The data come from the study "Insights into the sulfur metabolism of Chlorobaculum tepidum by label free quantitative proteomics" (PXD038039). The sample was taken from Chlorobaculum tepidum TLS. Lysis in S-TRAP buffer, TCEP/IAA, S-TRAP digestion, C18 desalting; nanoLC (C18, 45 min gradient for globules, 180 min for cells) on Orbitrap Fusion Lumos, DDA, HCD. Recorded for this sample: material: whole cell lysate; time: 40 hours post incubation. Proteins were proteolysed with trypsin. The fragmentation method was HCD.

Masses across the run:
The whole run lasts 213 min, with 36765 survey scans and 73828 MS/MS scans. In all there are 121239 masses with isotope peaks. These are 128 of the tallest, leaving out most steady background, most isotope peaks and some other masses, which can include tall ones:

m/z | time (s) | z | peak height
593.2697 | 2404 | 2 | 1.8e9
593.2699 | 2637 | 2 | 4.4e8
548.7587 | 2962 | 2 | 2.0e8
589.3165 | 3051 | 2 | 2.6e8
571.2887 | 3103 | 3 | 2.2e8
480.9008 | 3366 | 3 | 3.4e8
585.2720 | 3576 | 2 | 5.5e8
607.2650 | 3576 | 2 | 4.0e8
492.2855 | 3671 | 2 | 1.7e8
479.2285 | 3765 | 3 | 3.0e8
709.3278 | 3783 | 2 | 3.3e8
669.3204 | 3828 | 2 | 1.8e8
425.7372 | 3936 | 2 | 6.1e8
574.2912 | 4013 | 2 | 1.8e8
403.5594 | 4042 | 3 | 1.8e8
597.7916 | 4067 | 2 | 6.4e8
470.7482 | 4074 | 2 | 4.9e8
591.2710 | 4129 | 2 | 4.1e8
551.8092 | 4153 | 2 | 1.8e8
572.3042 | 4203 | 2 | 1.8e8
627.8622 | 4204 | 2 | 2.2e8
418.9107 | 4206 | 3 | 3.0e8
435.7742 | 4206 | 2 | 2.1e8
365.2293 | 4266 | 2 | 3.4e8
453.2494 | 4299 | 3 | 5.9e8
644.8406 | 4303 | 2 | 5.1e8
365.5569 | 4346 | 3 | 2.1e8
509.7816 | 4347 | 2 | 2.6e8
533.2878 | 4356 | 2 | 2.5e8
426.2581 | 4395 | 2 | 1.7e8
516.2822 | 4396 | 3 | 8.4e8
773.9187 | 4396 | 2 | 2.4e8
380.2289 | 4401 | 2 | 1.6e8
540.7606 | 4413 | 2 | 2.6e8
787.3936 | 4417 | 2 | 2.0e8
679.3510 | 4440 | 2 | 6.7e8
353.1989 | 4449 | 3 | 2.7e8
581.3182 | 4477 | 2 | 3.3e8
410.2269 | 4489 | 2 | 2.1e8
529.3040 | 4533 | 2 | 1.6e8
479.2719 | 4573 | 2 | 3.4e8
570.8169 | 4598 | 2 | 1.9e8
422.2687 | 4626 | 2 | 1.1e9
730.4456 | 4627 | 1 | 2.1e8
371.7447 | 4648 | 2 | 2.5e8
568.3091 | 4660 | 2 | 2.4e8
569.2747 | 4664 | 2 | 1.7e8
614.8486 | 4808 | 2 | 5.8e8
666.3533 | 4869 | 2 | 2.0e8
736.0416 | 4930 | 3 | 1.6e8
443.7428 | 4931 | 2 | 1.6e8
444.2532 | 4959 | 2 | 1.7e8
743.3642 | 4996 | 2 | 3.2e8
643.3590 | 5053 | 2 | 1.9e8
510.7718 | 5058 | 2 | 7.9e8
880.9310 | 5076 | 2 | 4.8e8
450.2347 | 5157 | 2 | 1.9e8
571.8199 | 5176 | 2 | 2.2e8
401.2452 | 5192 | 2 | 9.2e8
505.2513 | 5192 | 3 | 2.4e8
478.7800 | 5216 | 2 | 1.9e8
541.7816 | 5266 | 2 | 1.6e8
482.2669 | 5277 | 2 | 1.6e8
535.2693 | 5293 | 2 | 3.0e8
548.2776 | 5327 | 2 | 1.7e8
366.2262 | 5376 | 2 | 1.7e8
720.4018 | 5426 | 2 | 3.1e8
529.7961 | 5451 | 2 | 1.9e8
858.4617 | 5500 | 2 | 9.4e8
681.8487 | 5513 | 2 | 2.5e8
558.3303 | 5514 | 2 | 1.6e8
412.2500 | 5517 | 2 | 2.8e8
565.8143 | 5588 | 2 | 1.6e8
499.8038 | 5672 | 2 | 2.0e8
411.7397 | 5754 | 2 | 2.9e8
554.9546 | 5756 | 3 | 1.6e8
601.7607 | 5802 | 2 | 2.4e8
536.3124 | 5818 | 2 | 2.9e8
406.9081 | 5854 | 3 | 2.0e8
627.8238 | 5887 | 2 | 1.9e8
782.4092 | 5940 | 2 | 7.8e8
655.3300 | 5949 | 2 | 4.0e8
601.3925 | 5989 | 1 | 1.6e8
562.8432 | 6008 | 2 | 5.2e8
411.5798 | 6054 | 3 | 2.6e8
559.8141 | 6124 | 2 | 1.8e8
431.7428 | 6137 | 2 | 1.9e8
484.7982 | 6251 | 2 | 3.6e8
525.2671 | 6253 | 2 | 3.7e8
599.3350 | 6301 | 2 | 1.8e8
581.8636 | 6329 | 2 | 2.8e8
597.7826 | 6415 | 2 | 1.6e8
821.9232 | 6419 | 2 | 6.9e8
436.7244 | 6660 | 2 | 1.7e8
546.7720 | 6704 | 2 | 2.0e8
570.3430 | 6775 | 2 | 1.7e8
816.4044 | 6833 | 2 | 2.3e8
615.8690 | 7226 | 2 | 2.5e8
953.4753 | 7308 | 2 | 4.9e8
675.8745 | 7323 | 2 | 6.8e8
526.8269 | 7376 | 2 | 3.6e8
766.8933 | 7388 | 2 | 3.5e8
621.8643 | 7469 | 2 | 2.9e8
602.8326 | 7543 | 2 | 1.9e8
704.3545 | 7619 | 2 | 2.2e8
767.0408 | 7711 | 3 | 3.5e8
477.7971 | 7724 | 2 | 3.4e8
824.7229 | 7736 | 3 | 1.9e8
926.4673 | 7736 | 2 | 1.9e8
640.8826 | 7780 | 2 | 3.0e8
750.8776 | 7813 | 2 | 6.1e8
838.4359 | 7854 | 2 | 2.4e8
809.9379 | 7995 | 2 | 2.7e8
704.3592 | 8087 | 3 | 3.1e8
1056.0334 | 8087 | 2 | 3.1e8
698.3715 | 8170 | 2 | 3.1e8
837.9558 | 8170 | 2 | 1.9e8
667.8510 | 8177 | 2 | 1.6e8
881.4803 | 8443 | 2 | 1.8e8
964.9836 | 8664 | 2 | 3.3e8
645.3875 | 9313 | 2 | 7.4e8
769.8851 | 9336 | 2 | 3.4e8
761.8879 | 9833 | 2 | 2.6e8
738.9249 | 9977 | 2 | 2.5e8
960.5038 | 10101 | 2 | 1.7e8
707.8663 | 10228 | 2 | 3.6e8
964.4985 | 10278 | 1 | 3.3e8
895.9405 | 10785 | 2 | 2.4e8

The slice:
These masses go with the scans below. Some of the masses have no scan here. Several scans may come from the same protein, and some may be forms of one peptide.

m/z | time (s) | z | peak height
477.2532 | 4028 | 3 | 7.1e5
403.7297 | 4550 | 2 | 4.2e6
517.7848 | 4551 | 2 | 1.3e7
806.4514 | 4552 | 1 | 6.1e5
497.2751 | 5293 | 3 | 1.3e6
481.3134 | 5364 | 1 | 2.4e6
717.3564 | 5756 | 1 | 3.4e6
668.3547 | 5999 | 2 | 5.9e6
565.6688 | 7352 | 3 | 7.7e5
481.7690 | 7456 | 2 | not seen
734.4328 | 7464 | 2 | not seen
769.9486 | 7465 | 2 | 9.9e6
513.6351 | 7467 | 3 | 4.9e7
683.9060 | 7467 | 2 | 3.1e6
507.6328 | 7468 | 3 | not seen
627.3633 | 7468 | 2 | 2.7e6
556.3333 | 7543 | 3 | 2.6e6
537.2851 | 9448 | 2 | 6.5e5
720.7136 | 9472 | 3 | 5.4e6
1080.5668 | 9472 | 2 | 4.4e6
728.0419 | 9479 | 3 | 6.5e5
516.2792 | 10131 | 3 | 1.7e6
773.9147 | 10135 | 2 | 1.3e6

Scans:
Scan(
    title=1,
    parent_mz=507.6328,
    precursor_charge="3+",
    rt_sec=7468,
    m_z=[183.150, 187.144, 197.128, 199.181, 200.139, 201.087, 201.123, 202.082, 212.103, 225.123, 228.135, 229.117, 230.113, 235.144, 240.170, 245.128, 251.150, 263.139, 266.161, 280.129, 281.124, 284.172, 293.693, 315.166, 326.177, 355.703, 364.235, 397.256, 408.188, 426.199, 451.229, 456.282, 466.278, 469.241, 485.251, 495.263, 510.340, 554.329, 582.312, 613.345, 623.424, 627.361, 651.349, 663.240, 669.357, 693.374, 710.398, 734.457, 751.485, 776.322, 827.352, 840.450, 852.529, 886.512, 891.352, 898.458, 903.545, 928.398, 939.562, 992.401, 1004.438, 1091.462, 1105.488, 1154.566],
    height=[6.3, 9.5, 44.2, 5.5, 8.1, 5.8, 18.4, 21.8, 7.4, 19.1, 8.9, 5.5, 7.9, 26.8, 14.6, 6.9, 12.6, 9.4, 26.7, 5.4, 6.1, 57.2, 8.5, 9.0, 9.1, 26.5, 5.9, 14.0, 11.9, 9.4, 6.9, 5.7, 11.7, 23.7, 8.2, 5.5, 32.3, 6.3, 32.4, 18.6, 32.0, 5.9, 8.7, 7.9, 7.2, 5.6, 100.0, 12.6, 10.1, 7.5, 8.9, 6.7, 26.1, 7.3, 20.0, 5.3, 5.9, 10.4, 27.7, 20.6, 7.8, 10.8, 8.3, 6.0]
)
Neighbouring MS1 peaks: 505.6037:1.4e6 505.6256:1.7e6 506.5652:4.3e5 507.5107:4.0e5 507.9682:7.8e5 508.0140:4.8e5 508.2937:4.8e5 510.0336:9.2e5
Peak assignments:
284.172	y2 +HK
397.256	y3 +I
510.340	y4 +L
623.424	y5 +L
751.485	y6 +Q
852.529	y7 +T
939.562	y8 +S
627.361	y11^2 +SNL
469.241	b5
669.357	b7 +LS
898.458	b9 +TQ
266.161	y2-H2O
734.457	y6-NH3
451.229	b5-H2O
651.349	b7-H2O
240.170	a3
315.166	internal LSN
364.235	internal LIH
456.282	internal TQLL
Potential peptides:
1) AT(-h2o)LSNLSTQLLIHK, 80%
2) another sequence or form, 20%
From: Large ribosomal subunit protein bL17 (rplQ, Q8KAJ9), if the peptide is right

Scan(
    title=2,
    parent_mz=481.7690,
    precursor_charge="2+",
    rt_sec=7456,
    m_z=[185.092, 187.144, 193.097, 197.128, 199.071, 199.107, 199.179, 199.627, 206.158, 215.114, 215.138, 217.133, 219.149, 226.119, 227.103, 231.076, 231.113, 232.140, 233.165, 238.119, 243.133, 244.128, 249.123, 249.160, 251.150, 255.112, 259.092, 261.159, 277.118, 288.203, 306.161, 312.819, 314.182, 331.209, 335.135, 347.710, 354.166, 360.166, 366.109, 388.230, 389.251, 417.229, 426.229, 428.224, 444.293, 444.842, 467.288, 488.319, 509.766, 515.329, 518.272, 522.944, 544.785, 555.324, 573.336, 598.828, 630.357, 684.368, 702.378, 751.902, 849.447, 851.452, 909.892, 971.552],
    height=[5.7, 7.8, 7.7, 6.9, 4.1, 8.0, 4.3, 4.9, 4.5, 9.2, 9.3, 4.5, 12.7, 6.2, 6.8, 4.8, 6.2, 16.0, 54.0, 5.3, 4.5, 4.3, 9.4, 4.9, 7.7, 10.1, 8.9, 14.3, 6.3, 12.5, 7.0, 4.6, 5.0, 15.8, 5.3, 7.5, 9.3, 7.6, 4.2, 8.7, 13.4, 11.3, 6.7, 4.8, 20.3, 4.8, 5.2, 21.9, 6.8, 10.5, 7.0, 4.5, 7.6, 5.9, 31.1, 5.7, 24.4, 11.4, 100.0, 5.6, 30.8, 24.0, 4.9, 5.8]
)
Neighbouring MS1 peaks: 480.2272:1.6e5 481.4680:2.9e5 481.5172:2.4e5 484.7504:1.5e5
Peak assignments:
232.140	y2 +GR
331.209	y3 +V
444.293	y4 +I
573.336	y5 +E
702.378	y6 +E
849.447	y7 +F
261.159	b2 +LF
215.114	y2-NH3
314.182	y3-NH3
555.324	y5-H2O
684.368	y6-H2O
233.165	a2
215.138	internal EI-CO
243.133	internal EI
249.123	internal FE-CO
259.092	internal EE
277.118	internal FE
Potential peptides:
1) LFEEIVGR, 99%
From: Large ribosomal subunit protein bL17 (rplQ, Q8KAJ9)

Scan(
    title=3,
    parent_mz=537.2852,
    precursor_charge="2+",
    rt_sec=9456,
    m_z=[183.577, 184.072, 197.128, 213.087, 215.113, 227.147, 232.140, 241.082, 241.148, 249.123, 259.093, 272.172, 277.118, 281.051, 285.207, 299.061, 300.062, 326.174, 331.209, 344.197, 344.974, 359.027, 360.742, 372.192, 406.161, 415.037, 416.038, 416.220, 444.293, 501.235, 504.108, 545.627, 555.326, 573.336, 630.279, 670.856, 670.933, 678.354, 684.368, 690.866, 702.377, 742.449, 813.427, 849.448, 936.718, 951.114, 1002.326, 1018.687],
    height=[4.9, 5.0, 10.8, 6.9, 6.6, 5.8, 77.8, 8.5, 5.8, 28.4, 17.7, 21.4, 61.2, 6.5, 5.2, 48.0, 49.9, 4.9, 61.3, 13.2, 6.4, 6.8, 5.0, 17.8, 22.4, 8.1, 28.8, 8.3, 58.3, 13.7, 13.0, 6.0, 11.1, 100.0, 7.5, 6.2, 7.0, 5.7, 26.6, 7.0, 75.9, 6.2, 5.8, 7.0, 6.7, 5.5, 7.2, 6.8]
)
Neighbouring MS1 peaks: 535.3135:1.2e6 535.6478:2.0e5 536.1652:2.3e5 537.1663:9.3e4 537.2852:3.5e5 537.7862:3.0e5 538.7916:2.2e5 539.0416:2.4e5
Compared with scan 2, the neutral mass is about 111.03 Da heavier. Shared peaks include that scan's y2, y3, y4, y5, y6 and y7. Moved by the same mass: that scan's b2 to 372.192 (b3 here).
Peak assignments:
232.140	y2 +GR
331.209	y3 +V
444.293	y4 +I
573.336	y5 +E
702.377	y6 +E
849.448	y7 +F
372.192	b3 +(pyro)-ELF
501.235	b4 +E
630.279	b5 +E
215.113	y2-NH3
555.326	y5-H2O
684.368	y6-H2O
416.220	y7-H2O^2
197.128	a2
344.197	a3
241.082	internal EE-H2O
249.123	internal FE-CO
259.093	internal EE
277.118	internal FE
406.161	internal FEE
Potential peptides:
1) (pyro)-ELFEEIVGR, 75%
2) another sequence or form, 25%
From: Large ribosomal subunit protein bL17 (rplQ, Q8KAJ9), if the peptide is right

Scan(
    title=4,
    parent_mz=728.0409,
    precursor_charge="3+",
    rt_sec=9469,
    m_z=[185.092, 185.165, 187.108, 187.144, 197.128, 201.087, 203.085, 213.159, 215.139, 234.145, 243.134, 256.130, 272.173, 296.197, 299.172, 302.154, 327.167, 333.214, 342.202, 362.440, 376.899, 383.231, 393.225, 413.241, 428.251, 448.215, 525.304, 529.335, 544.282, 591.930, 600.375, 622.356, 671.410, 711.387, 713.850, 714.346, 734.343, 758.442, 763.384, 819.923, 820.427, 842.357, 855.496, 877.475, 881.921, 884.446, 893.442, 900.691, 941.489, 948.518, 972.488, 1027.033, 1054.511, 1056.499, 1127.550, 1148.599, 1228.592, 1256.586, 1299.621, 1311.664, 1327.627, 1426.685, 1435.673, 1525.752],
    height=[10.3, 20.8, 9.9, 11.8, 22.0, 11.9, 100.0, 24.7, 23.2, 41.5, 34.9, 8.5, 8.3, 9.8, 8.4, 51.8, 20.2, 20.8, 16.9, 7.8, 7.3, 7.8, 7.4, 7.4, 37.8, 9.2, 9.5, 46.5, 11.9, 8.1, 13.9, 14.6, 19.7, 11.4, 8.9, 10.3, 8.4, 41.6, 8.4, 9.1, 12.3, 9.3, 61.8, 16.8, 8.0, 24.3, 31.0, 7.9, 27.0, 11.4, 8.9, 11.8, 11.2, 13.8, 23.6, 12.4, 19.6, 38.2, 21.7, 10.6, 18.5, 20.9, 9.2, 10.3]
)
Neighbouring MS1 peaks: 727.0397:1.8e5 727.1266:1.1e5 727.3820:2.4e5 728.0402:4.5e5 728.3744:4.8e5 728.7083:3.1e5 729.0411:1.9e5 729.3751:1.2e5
Peak assignments:
234.145	y2 +SK
333.214	y3 +V
529.335	y5 +PV
600.375	y6 +A
671.410	y7 +A
758.442	y8 +S
855.496	y9 +P
428.251	y9^2
1426.685	y14
713.850	y14^2
1525.752	y15 +V
763.384	y15^2
819.923	y16^2 +L
884.446	y17^2 +E
203.085	b2 +MA
302.154	b3 +V
544.282	b5 +IE
893.442	b8 +LVD(na)
1056.499	b9 +Y
1127.550	b10 +A
1256.586	b11 +E
1327.627	b12 +A
1228.592	a11
1299.621	a12
185.092	internal PS
185.165	internal VI-CO
187.108	internal VS
197.128	internal PV
201.087	internal AE
213.159	internal VI
215.139	internal IE-CO
243.134	internal IE
256.130	internal APS
296.197	internal PVV
327.167	internal APSA
342.202	internal VIE
383.231	internal PVVS
413.241	internal AVIE
714.346	y14^2+i
820.427	y16^2+i
Potential peptides:
1) MAVIELVDYAEAPSAAPVVSK plus a sodium ion in place of a proton (+21.982 Da), site not determined, 90%
From: Large ribosomal subunit protein bL17 (rplQ, Q8KAJ9)

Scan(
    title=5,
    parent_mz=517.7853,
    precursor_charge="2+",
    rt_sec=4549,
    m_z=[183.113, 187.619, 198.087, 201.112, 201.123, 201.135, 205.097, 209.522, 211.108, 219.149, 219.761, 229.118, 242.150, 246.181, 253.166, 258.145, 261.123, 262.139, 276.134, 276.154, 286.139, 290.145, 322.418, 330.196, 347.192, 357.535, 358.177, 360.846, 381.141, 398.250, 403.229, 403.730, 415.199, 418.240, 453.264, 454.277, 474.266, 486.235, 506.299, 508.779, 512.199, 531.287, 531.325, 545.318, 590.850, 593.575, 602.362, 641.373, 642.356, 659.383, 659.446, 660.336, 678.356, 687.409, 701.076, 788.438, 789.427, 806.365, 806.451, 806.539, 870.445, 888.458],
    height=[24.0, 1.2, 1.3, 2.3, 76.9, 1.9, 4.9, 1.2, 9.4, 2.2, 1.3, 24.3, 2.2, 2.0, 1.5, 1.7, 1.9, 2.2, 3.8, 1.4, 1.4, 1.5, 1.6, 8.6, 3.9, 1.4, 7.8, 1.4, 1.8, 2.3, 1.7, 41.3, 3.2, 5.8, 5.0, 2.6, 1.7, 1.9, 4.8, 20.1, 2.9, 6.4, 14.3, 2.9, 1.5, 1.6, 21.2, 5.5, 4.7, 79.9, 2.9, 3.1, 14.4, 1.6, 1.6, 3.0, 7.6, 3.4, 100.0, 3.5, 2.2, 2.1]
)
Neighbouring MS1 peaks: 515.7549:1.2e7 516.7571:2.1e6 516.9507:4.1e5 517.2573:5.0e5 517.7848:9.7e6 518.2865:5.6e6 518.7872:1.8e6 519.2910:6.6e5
Peak assignments:
262.139	y2 +DK
418.240	y3 +R
531.325	y4 +L
602.362	y5 +A
659.383	y6 +G
330.196	y6^2
806.451	y7 +F
403.730	y7^2
453.264	y8^2 +V
229.118	b2 +EV
888.458	b8
641.373	y6-H2O
642.356	y6-NH3
788.438	y7-H2O
789.427	y7-NH3
211.108	b2-H2O
358.177	b3-H2O
415.199	b4-H2O
486.235	b5-H2O
870.445	b8-H2O
201.123	a2
508.779	precursor-H2O^2
205.097	internal FG
242.150	internal GAL
276.134	internal FGA
398.250	internal GALR
Potential peptides:
1) EVFGALRDK, 99%
From: Large ribosomal subunit protein bL17 (rplQ, Q8KAJ9)

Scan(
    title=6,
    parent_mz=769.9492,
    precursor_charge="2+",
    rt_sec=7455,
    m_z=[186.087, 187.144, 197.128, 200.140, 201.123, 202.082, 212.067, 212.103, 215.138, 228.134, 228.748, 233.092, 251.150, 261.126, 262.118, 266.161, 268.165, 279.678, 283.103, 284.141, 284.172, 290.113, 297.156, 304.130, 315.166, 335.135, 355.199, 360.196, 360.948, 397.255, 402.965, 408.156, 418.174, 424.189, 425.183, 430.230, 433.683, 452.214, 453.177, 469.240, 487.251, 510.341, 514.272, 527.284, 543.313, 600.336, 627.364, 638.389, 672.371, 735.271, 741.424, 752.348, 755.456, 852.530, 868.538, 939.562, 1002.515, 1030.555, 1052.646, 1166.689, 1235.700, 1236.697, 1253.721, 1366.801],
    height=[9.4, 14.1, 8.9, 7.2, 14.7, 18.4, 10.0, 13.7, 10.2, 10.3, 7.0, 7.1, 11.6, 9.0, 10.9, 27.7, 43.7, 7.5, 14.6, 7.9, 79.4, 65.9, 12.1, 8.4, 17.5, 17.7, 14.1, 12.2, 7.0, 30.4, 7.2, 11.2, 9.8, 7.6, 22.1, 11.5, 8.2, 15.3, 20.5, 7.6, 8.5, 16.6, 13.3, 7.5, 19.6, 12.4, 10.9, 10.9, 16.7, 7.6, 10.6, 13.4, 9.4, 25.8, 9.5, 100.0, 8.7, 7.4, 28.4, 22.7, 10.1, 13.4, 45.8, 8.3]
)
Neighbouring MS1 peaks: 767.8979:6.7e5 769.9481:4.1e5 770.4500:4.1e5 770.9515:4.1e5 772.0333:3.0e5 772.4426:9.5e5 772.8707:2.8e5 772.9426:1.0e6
Peak assignments:
284.172	y2 +HK
397.255	y3 +I
510.341	y4 +L
852.530	y7 +TQL
939.562	y8 +S
1052.646	y9 +L
1166.689	y10 +N
1253.721	y11 +S
627.364	y11^2
1366.801	y12 +L
487.251	b5
600.336	b6 +L
266.161	y2-H2O
1235.700	y11-H2O
1236.697	y11-NH3
268.165	b3-H2O
355.199	b4-H2O
469.240	b5-H2O
187.144	internal TL-CO
197.128	internal TL-H2O
200.140	internal NL-CO
201.123	internal LS
202.082	internal SN
215.138	internal TL
228.134	internal NL
251.150	internal IH
297.156	internal LSN-H2O
315.166	internal LSN
430.230	internal LSTQ
Potential peptides:
1) ATLSNLSTQLLIHK, 99%
From: Large ribosomal subunit protein bL17 (rplQ, Q8KAJ9)

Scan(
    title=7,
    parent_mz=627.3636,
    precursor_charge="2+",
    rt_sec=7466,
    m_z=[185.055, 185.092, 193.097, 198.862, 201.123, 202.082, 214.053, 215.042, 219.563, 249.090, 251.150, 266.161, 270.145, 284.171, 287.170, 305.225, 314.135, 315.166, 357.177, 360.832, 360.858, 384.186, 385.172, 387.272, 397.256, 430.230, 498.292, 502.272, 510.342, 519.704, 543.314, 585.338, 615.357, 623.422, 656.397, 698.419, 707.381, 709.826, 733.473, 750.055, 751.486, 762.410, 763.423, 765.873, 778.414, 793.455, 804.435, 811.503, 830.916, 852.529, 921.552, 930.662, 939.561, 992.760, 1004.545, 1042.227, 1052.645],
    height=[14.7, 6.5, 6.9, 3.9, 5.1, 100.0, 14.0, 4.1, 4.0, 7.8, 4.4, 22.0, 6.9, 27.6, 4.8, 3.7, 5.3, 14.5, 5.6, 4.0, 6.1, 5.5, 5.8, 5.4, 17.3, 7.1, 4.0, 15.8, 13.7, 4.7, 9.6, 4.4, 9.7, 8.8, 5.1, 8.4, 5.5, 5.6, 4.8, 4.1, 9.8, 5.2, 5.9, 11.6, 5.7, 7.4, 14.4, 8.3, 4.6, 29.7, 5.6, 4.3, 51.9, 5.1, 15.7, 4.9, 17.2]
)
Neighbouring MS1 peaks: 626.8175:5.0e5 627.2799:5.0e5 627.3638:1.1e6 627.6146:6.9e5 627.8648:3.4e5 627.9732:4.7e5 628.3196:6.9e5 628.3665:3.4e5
Compared with scan 6, this peptide measures about 285.17 Da lighter. Shared peaks include scan 6's y2, y3, y4, y7, y8 and y9. Shifted by that mass: that scan's b5 to 202.082 (b2 here), b6 to 315.166 (b3 here).
Peak assignments:
284.171	y2 +HK
397.256	y3 +I
510.342	y4 +L
623.422	y5 +L
751.486	y6 +Q
852.529	y7 +T
939.561	y8 +S
1052.645	y9 +L
202.082	b2 +SN
315.166	b3 +L
266.161	y2-H2O
921.552	y8-H2O
185.055	b2-NH3
384.186	b4-H2O
385.172	b4-NH3
287.170	a3
201.123	internal LS
251.150	internal IH
430.230	internal LSTQ
Potential peptides:
1) SNLSTQLLIHK, 99%
From: Large ribosomal subunit protein bL17 (rplQ, Q8KAJ9)

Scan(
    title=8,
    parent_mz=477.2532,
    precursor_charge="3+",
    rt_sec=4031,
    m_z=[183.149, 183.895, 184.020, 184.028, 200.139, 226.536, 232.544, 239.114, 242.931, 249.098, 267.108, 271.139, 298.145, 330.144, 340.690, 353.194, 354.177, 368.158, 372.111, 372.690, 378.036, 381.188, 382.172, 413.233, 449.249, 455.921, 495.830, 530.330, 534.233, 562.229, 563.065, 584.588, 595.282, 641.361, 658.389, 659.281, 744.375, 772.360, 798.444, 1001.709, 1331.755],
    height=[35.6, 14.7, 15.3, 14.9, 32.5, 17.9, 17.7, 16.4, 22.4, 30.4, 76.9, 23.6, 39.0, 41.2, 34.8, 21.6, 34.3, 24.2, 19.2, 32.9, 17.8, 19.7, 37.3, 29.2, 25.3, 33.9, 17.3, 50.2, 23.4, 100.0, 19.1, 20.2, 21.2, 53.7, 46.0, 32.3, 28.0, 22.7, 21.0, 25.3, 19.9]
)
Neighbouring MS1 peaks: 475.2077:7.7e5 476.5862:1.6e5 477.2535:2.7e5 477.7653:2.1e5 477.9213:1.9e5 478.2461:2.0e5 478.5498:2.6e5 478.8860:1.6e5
Peak assignments:
530.330	y5
658.389	y6 +Q
562.229	b4
659.281	b5 +P
330.144	b5^2
772.360	b6 +I
641.361	y6-NH3
595.282	b5-CH4SO
534.233	a4
744.375	a6
455.921	precursor-CH4SO^3
271.139	internal GNV
Potential peptides:
1) M(ox)EREPIQGNVLK, 90%
From: Uncharacterized protein (CT1280, Q8KCX7)

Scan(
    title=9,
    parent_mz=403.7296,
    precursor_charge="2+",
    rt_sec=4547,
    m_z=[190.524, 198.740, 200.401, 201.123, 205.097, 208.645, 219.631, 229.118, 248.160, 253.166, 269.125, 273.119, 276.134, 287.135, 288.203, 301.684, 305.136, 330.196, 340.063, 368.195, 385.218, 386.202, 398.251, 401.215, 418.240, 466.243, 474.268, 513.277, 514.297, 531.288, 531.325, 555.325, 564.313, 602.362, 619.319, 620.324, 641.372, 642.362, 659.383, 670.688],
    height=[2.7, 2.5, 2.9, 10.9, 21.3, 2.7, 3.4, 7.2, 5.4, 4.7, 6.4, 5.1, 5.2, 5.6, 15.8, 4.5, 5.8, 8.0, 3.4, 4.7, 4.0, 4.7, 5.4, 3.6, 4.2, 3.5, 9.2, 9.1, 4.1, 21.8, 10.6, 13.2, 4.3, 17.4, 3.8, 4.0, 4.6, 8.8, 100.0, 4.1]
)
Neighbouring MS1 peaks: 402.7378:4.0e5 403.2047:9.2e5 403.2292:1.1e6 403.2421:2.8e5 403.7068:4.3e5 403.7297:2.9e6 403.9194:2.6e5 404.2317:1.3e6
Compared with scan 5, this peptide measures about 228.11 Da lighter. The two peak together, so the shorter may have broken off the longer in the ion source. Recurring here: that scan's y3, y4, y5, y6 and y6^2.
Peak assignments:
418.240	y3 +RDK
531.325	y4 +L
602.362	y5 +A
301.684	y5^2
659.383	y6 +G
330.196	y6^2
205.097	b2 +FG
276.134	b3 +A
401.215	y3-NH3
514.297	y4-NH3
641.372	y6-H2O
642.362	y6-NH3
385.218	internal LRD
398.251	internal GALR
Potential peptides:
1) FGALRDK, 95%
From: Large ribosomal subunit protein bL17 (rplQ, Q8KAJ9)

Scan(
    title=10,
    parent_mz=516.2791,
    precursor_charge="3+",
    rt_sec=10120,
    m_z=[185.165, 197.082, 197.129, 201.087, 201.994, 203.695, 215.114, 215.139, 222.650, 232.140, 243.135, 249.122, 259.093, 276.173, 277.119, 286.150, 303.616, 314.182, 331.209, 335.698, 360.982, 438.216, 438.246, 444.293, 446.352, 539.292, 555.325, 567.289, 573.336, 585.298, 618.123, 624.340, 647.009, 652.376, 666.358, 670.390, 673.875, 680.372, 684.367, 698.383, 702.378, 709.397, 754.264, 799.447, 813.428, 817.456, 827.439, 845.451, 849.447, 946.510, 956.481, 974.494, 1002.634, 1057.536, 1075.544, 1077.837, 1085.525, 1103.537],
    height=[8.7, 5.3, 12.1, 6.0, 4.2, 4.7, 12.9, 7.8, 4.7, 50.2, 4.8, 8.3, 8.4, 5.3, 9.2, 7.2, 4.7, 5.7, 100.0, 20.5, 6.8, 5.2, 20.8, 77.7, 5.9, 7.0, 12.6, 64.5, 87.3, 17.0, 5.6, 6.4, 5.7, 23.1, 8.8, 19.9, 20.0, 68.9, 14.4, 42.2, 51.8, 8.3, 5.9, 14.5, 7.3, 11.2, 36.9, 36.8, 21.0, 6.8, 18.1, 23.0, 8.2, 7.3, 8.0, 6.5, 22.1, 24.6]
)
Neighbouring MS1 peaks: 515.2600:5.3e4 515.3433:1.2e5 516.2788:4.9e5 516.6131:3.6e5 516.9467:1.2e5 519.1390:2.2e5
Compared with scan 2, the neutral mass is about 584.29 Da heavier. The peaks in common include scan 2's y2, y3, y4, y5, y6 and y7. Shifted by that mass: that scan's b2 to 845.451 (b7 here).
Peak assignments:
232.140	y2 +GR
331.209	y3 +V
444.293	y4 +I
222.650	y4^2
573.336	y5 +E
702.378	y6 +E
849.447	y7 +F
624.340	y10^2 +REL
673.875	y11^2 +V
709.397	y12^2 +A
201.087	b2 +EA
585.298	b5 +VRE
698.383	b6 +L
845.451	b7 +F
974.494	b8 +E
1103.537	b9 +E
215.114	y2-NH3
314.182	y3-NH3
555.325	y5-H2O
684.367	y6-H2O
438.246	b4-H2O
567.289	b5-H2O
680.372	b6-H2O
827.439	b7-H2O
956.481	b8-H2O
1085.525	b9-H2O
670.390	a6
817.456	a7
1075.544	a9
215.139	internal EL-CO
243.135	internal EL
249.122	internal FE-CO
259.093	internal EE
277.119	internal FE
286.150	internal RE
Potential peptides:
1) EAVRELFEEIVGR, 99%
From: Large ribosomal subunit protein bL17 (rplQ, Q8KAJ9)

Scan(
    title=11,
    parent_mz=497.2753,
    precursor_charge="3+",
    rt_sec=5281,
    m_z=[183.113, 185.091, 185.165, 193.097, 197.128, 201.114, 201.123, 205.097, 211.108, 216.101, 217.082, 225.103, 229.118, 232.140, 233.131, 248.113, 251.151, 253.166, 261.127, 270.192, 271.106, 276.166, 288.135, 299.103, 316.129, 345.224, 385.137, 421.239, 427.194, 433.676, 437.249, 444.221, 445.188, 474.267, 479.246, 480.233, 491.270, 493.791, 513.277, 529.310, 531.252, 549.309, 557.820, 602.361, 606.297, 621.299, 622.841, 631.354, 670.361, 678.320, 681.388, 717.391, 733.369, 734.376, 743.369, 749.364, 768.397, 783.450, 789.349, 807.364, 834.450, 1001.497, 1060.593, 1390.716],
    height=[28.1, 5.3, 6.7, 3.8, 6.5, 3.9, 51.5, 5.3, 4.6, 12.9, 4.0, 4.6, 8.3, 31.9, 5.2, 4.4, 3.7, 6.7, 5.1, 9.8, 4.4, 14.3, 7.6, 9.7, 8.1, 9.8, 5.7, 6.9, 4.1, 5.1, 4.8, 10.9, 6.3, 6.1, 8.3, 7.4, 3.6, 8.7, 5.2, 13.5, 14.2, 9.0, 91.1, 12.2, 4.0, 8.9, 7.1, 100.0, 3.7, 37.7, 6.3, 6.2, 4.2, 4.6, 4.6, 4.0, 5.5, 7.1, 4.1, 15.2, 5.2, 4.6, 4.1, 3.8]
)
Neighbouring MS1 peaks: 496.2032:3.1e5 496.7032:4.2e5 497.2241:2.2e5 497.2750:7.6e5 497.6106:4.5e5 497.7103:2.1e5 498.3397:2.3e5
Compared with scan 5, this peptide measures about 455.25 Da heavier. The peaks in common include that scan's b2. Moved by the same mass, divided by the ion's charge: scan 5's y2 to 717.391 (y6 here), y6^2 to 557.820 (y10^2 here), y7^2 to 631.354 (y11^2 here).
Peak assignments:
345.224	y3 +AVR
474.267	y4 +E
602.361	y5 +K
717.391	y6 +D
437.249	y7^2 +R
493.791	y8^2 +L
529.310	y9^2 +A
557.820	y10^2 +G
631.354	y11^2 +F
421.239	y11^3
229.118	b2 +EV
549.309	y10-NH3^2
622.841	y11-NH3^2
211.108	b2-H2O
201.123	a2
491.270	precursor-H2O^3
205.097	internal FG
270.192	internal LR
Potential peptides:
1) EVFGALRDKEAVR, 99%
From: Large ribosomal subunit protein bL17 (rplQ, Q8KAJ9)
Probably co-isolated: WEFSPDGR (2+), giving y2 232.140, b2 316.129, y4 444.221, y5 531.252, y6 678.320, y7 807.364

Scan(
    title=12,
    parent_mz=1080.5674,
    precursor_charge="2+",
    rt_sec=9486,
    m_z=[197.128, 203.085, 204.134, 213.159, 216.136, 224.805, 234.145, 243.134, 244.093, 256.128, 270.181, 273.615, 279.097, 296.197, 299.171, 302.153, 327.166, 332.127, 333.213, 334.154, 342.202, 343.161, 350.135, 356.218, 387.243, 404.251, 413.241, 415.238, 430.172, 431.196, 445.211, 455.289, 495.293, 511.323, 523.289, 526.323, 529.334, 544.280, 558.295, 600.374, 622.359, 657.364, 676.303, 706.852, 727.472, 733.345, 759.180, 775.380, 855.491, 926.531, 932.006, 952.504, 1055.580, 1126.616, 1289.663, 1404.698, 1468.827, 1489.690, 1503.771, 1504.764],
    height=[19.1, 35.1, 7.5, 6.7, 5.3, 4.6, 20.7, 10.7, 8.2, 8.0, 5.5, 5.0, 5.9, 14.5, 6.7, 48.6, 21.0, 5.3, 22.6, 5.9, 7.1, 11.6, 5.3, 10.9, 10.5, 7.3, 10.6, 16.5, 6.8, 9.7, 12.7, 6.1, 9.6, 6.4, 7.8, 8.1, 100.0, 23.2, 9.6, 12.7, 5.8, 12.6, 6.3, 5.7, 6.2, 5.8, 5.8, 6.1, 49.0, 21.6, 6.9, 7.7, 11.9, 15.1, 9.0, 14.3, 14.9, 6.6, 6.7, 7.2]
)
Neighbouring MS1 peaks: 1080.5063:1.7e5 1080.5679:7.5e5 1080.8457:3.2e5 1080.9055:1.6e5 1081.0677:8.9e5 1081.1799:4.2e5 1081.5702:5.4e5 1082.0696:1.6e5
Compared with scan 4, the neutral mass is about 21.98 Da lighter. The peaks in common include that scan's b2, b3, b5, y2, y3, y5, y6 and y9. Moved by the same mass: that scan's y14 to 1404.698, y15 to 1503.771.
Peak assignments:
234.145	y2 +SK
333.213	y3 +V
529.334	y5 +PV
600.374	y6 +A
855.491	y9 +PSA
926.531	y10 +A
1055.580	y11 +E
1126.616	y12 +A
1289.663	y13 +Y
1404.698	y14 +D
1503.771	y15 +V
203.085	b2 +MA
302.153	b3 +V
415.238	b4 +I
544.280	b5 +E
657.364	b6 +L
216.136	y2-H2O
511.323	y5-H2O
387.243	a4
197.128	internal PV
213.159	internal VI
243.134	internal IE
256.128	internal APS
279.097	internal DY
296.197	internal PVV
327.166	internal APSA
342.202	internal VIE
350.135	internal DYA
356.218	internal IEL
413.241	internal AVIE
455.289	internal VIEL
523.289	internal PSAAPV
1504.764	y15+i
Potential peptides:
1) MAVIELVDYAEAPSAAPVVSK, 99%
From: Large ribosomal subunit protein bL17 (rplQ, Q8KAJ9)

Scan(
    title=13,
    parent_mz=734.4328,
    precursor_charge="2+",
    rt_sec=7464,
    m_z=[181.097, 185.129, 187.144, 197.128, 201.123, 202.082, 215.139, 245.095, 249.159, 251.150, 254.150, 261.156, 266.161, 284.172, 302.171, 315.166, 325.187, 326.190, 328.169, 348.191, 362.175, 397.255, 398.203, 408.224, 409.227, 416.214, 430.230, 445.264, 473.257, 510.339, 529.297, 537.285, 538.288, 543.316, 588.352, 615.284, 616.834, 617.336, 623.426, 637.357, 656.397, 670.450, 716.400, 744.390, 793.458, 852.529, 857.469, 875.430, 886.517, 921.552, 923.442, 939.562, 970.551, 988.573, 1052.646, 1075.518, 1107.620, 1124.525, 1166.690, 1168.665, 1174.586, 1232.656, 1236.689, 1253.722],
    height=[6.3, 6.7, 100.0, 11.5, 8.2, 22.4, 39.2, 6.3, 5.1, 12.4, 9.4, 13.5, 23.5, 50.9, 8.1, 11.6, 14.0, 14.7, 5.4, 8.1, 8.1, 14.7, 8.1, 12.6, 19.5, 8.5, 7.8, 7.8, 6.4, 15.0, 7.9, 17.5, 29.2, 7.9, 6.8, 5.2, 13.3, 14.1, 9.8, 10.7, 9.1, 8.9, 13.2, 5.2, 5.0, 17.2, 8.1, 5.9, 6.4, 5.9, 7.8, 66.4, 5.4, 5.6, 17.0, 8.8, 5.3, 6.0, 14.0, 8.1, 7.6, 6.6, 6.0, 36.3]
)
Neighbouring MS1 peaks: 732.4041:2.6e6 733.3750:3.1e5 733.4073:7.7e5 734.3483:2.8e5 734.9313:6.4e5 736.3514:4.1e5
Against scan 6, the neutral mass is about 71.03 Da lighter. Recurring here: that scan's y2, y3, y4, y7, y8, y9, y10 and y11. Shifted by that mass: scan 6's b5 to 416.214 (b4 here), b6 to 529.297 (b5 here).
Peak assignments:
284.172	y2 +HK
397.255	y3 +I
510.339	y4 +L
623.426	y5 +L
852.529	y7 +TQ
939.562	y8 +S
1052.646	y9 +L
1166.690	y10 +N
1253.722	y11 +S
215.139	b2 +TL
302.171	b3 +S
416.214	b4 +N
529.297	b5 +L
266.161	y2-H2O
921.552	y8-H2O
1236.689	y11-NH3
197.128	b2-H2O
398.203	b4-H2O
187.144	a2
201.123	internal LS
202.082	internal SN
251.150	internal IH
315.166	internal LSN
430.230	internal LSTQ
Potential peptides:
1) TLSNLSTQLLIHK, 99%
From: Large ribosomal subunit protein bL17 (rplQ, Q8KAJ9)

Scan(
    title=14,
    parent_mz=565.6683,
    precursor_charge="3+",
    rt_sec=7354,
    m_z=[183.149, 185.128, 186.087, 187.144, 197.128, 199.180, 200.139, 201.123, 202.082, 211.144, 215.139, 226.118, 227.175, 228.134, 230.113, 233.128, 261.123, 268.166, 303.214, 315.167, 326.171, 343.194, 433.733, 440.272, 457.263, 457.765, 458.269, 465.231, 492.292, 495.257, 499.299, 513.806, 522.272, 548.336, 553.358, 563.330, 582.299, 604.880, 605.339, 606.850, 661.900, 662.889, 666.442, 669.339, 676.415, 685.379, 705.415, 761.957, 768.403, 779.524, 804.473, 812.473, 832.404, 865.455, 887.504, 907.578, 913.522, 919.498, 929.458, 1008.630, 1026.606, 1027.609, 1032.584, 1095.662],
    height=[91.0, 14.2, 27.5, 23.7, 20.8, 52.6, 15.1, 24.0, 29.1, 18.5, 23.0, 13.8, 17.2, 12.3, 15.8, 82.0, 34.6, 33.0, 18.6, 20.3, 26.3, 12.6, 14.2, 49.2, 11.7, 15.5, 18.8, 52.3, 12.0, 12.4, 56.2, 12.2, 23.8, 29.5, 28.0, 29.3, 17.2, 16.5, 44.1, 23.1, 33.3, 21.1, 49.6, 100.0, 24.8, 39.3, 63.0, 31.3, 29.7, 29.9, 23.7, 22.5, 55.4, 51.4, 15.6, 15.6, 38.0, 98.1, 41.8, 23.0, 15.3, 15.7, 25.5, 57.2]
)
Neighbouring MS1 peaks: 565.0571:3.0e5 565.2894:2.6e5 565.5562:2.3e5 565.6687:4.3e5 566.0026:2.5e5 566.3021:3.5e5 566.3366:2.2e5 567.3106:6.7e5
Against scan 6, this peptide measures about 156.10 Da heavier. Moved by the same mass: scan 6's y2 to 440.272 (y3 here), y3 to 553.358 (y4 here), y4 to 666.442 (y5 here), y7 to 1008.630 (y8 here), y8 to 1095.662 (y9 here).
Peak assignments:
303.214	y2 +KR
440.272	y3 +H
553.358	y4 +I
666.442	y5 +L
779.524	y6 +L
907.578	y7 +Q
1008.630	y8 +T
1095.662	y9 +S
548.336	y9^2
604.880	y10^2 +L
661.900	y11^2 +N
705.415	y12^2 +S
761.957	y13^2 +L
812.473	y14^2 +T
268.166	b3-H2O
315.167	internal LSN
Potential peptides:
1) ATLSNLSTQLLIHKR, 99%
From: Large ribosomal subunit protein bL17 (rplQ, Q8KAJ9)

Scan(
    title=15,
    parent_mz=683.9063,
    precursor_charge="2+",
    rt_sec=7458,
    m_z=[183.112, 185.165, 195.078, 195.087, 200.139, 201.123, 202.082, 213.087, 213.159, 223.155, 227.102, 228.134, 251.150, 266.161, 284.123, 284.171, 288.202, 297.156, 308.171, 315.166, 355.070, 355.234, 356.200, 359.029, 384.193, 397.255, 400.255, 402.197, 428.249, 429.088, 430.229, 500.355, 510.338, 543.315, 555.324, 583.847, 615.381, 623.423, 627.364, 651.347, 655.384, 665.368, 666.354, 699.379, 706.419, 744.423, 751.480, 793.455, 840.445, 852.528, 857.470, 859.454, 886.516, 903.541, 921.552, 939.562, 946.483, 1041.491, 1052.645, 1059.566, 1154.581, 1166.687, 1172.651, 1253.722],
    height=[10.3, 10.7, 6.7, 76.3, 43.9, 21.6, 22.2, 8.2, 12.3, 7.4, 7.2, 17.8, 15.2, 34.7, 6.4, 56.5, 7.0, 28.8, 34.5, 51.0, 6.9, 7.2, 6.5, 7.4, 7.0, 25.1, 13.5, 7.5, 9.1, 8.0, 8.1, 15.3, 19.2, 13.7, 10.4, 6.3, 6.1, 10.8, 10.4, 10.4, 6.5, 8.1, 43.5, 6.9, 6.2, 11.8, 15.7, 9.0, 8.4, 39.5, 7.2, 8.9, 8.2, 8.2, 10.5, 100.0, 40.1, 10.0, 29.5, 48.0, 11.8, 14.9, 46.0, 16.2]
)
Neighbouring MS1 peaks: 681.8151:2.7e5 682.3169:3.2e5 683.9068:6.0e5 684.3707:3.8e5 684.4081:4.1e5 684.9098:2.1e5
Compared with scan 13, the neutral mass is about 101.05 Da lighter. The peaks in common include scan 13's y3, y4, y5, y7, y8, y9, y10 and y11. Moved by the same mass: that scan's b3 to 201.123 (b2 here), b4 to 315.166 (b3 here), b5 to 428.249 (b4 here).
Peak assignments:
284.171	y2 +HK
397.255	y3 +I
510.338	y4 +L
623.423	y5 +L
751.480	y6 +Q
852.528	y7 +T
939.562	y8 +S
1052.645	y9 +L
1166.687	y10 +N
583.847	y10^2
1253.722	y11 +S
627.364	y11^2
201.123	b2 +LS
315.166	b3 +N
428.249	b4 +L
857.470	b8
266.161	y2-H2O
921.552	y8-H2O
183.112	b2-H2O
297.156	b3-H2O
840.445	b8-NH3
400.255	a4
200.139	internal NL-CO
202.082	internal SN
223.155	internal IH-CO
228.134	internal NL
251.150	internal IH
355.234	internal QLL
402.197	internal SNLS
430.229	internal LSTQ
Potential peptides:
1) LSNLSTQLLIHK, 99%
From: Large ribosomal subunit protein bL17 (rplQ, Q8KAJ9)

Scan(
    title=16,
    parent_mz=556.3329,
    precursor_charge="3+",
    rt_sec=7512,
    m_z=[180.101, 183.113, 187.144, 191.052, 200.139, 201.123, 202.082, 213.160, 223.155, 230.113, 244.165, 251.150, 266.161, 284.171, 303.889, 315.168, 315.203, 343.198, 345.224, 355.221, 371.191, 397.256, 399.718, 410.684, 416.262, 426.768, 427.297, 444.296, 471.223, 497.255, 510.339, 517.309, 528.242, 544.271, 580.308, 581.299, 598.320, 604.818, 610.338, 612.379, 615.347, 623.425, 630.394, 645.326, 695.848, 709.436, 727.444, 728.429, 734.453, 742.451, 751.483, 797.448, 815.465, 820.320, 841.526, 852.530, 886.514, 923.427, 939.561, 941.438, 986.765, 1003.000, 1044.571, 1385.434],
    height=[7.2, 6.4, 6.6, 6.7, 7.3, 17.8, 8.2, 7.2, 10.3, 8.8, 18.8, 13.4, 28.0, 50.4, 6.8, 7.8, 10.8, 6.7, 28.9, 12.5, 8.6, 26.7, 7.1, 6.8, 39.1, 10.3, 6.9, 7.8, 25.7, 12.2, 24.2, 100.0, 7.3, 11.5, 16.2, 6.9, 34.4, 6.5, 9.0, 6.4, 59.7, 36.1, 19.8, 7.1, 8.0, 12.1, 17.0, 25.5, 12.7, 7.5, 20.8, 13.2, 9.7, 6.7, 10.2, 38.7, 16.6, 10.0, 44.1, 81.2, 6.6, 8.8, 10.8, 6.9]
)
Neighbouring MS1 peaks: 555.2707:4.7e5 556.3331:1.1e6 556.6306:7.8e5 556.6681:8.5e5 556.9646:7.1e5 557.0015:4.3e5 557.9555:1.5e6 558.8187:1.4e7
Against scan 6, this peptide measures about 128.09 Da heavier. The peaks in common include that scan's y2, y3, y4, y7 and y8. Moved by the same mass: scan 6's b5 to 615.347 (b6 here), b6 to 728.429 (b7 here).
Peak assignments:
284.171	y2 +HK
397.256	y3 +I
510.339	y4 +L
623.425	y5 +L
751.483	y6 +Q
852.530	y7 +T
426.768	y7^2
939.561	y8 +S
200.139	b2 +KA
615.347	b6
728.429	b7 +L
815.465	b8 +S
1044.571	b10 +TQ
266.161	y2-H2O
734.453	y6-NH3
183.113	b2-NH3
598.320	b6-NH3
797.448	b8-H2O
399.718	b8-NH3^2
315.168	internal LSN
343.198	internal TQL
Potential peptides:
1) KATLSNLSTQLLIHK, 99%
From: Large ribosomal subunit protein bL17 (rplQ, Q8KAJ9)
Probably co-isolated: LM(ox)VHISEDPLTAVAR (3+), giving y3 345.224, y4 416.262, b4 497.255, y5 517.309, b5 610.338, y6 630.394, y7 727.444, b8 941.438

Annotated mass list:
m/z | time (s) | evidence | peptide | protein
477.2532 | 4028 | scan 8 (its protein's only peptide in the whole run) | M(ox)EREPIQGNVLK | Uncharacterized protein (Q8KCX7) (rests on one peptide)
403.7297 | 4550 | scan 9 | FGALRDK | rplQ
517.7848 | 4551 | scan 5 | EVFGALRDK | rplQ
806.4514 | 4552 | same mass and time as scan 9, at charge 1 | FGALRDK | rplQ
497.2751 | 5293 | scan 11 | EVFGALRDKEAVR | rplQ
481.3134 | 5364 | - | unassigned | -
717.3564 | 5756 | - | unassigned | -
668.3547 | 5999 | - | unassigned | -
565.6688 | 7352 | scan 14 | ATLSNLSTQLLIHKR | rplQ
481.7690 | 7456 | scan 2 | LFEEIVGR | rplQ
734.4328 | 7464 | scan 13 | TLSNLSTQLLIHK | rplQ
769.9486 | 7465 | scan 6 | ATLSNLSTQLLIHK | rplQ
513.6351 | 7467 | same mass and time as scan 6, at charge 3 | ATLSNLSTQLLIHK | rplQ
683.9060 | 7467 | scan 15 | LSNLSTQLLIHK | rplQ
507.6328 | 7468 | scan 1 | AT(-h2o)LSNLSTQLLIHK (uncertain) | rplQ, if the peptide is right
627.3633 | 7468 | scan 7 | SNLSTQLLIHK | rplQ
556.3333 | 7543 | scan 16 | KATLSNLSTQLLIHK | rplQ
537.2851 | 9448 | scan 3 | (pyro)-ELFEEIVGR (uncertain) | rplQ, if the peptide is right
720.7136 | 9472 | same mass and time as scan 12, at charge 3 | MAVIELVDYAEAPSAAPVVSK | rplQ
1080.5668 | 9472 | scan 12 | MAVIELVDYAEAPSAAPVVSK | rplQ
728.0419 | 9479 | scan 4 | MAVIELVDYAEAPSAAPVVSK and a sodium ion in place of a proton (+21.982 Da), position not fixed by the fragments | rplQ
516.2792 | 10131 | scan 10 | EAVRELFEEIVGR | rplQ
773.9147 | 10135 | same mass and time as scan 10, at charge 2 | EAVRELFEEIVGR | rplQ

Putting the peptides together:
- Scans 2, 4, 5, 6, 7, 9, 10, 11, 12, 13, 14, 15 and 16: 12 peptides of Large ribosomal subunit protein bL17 (rplQ, Q8KAJ9). These scans cover residues 18-33, 65-86 and 110-130 of its 157 residues. Scans 1 and 3 may belong here too.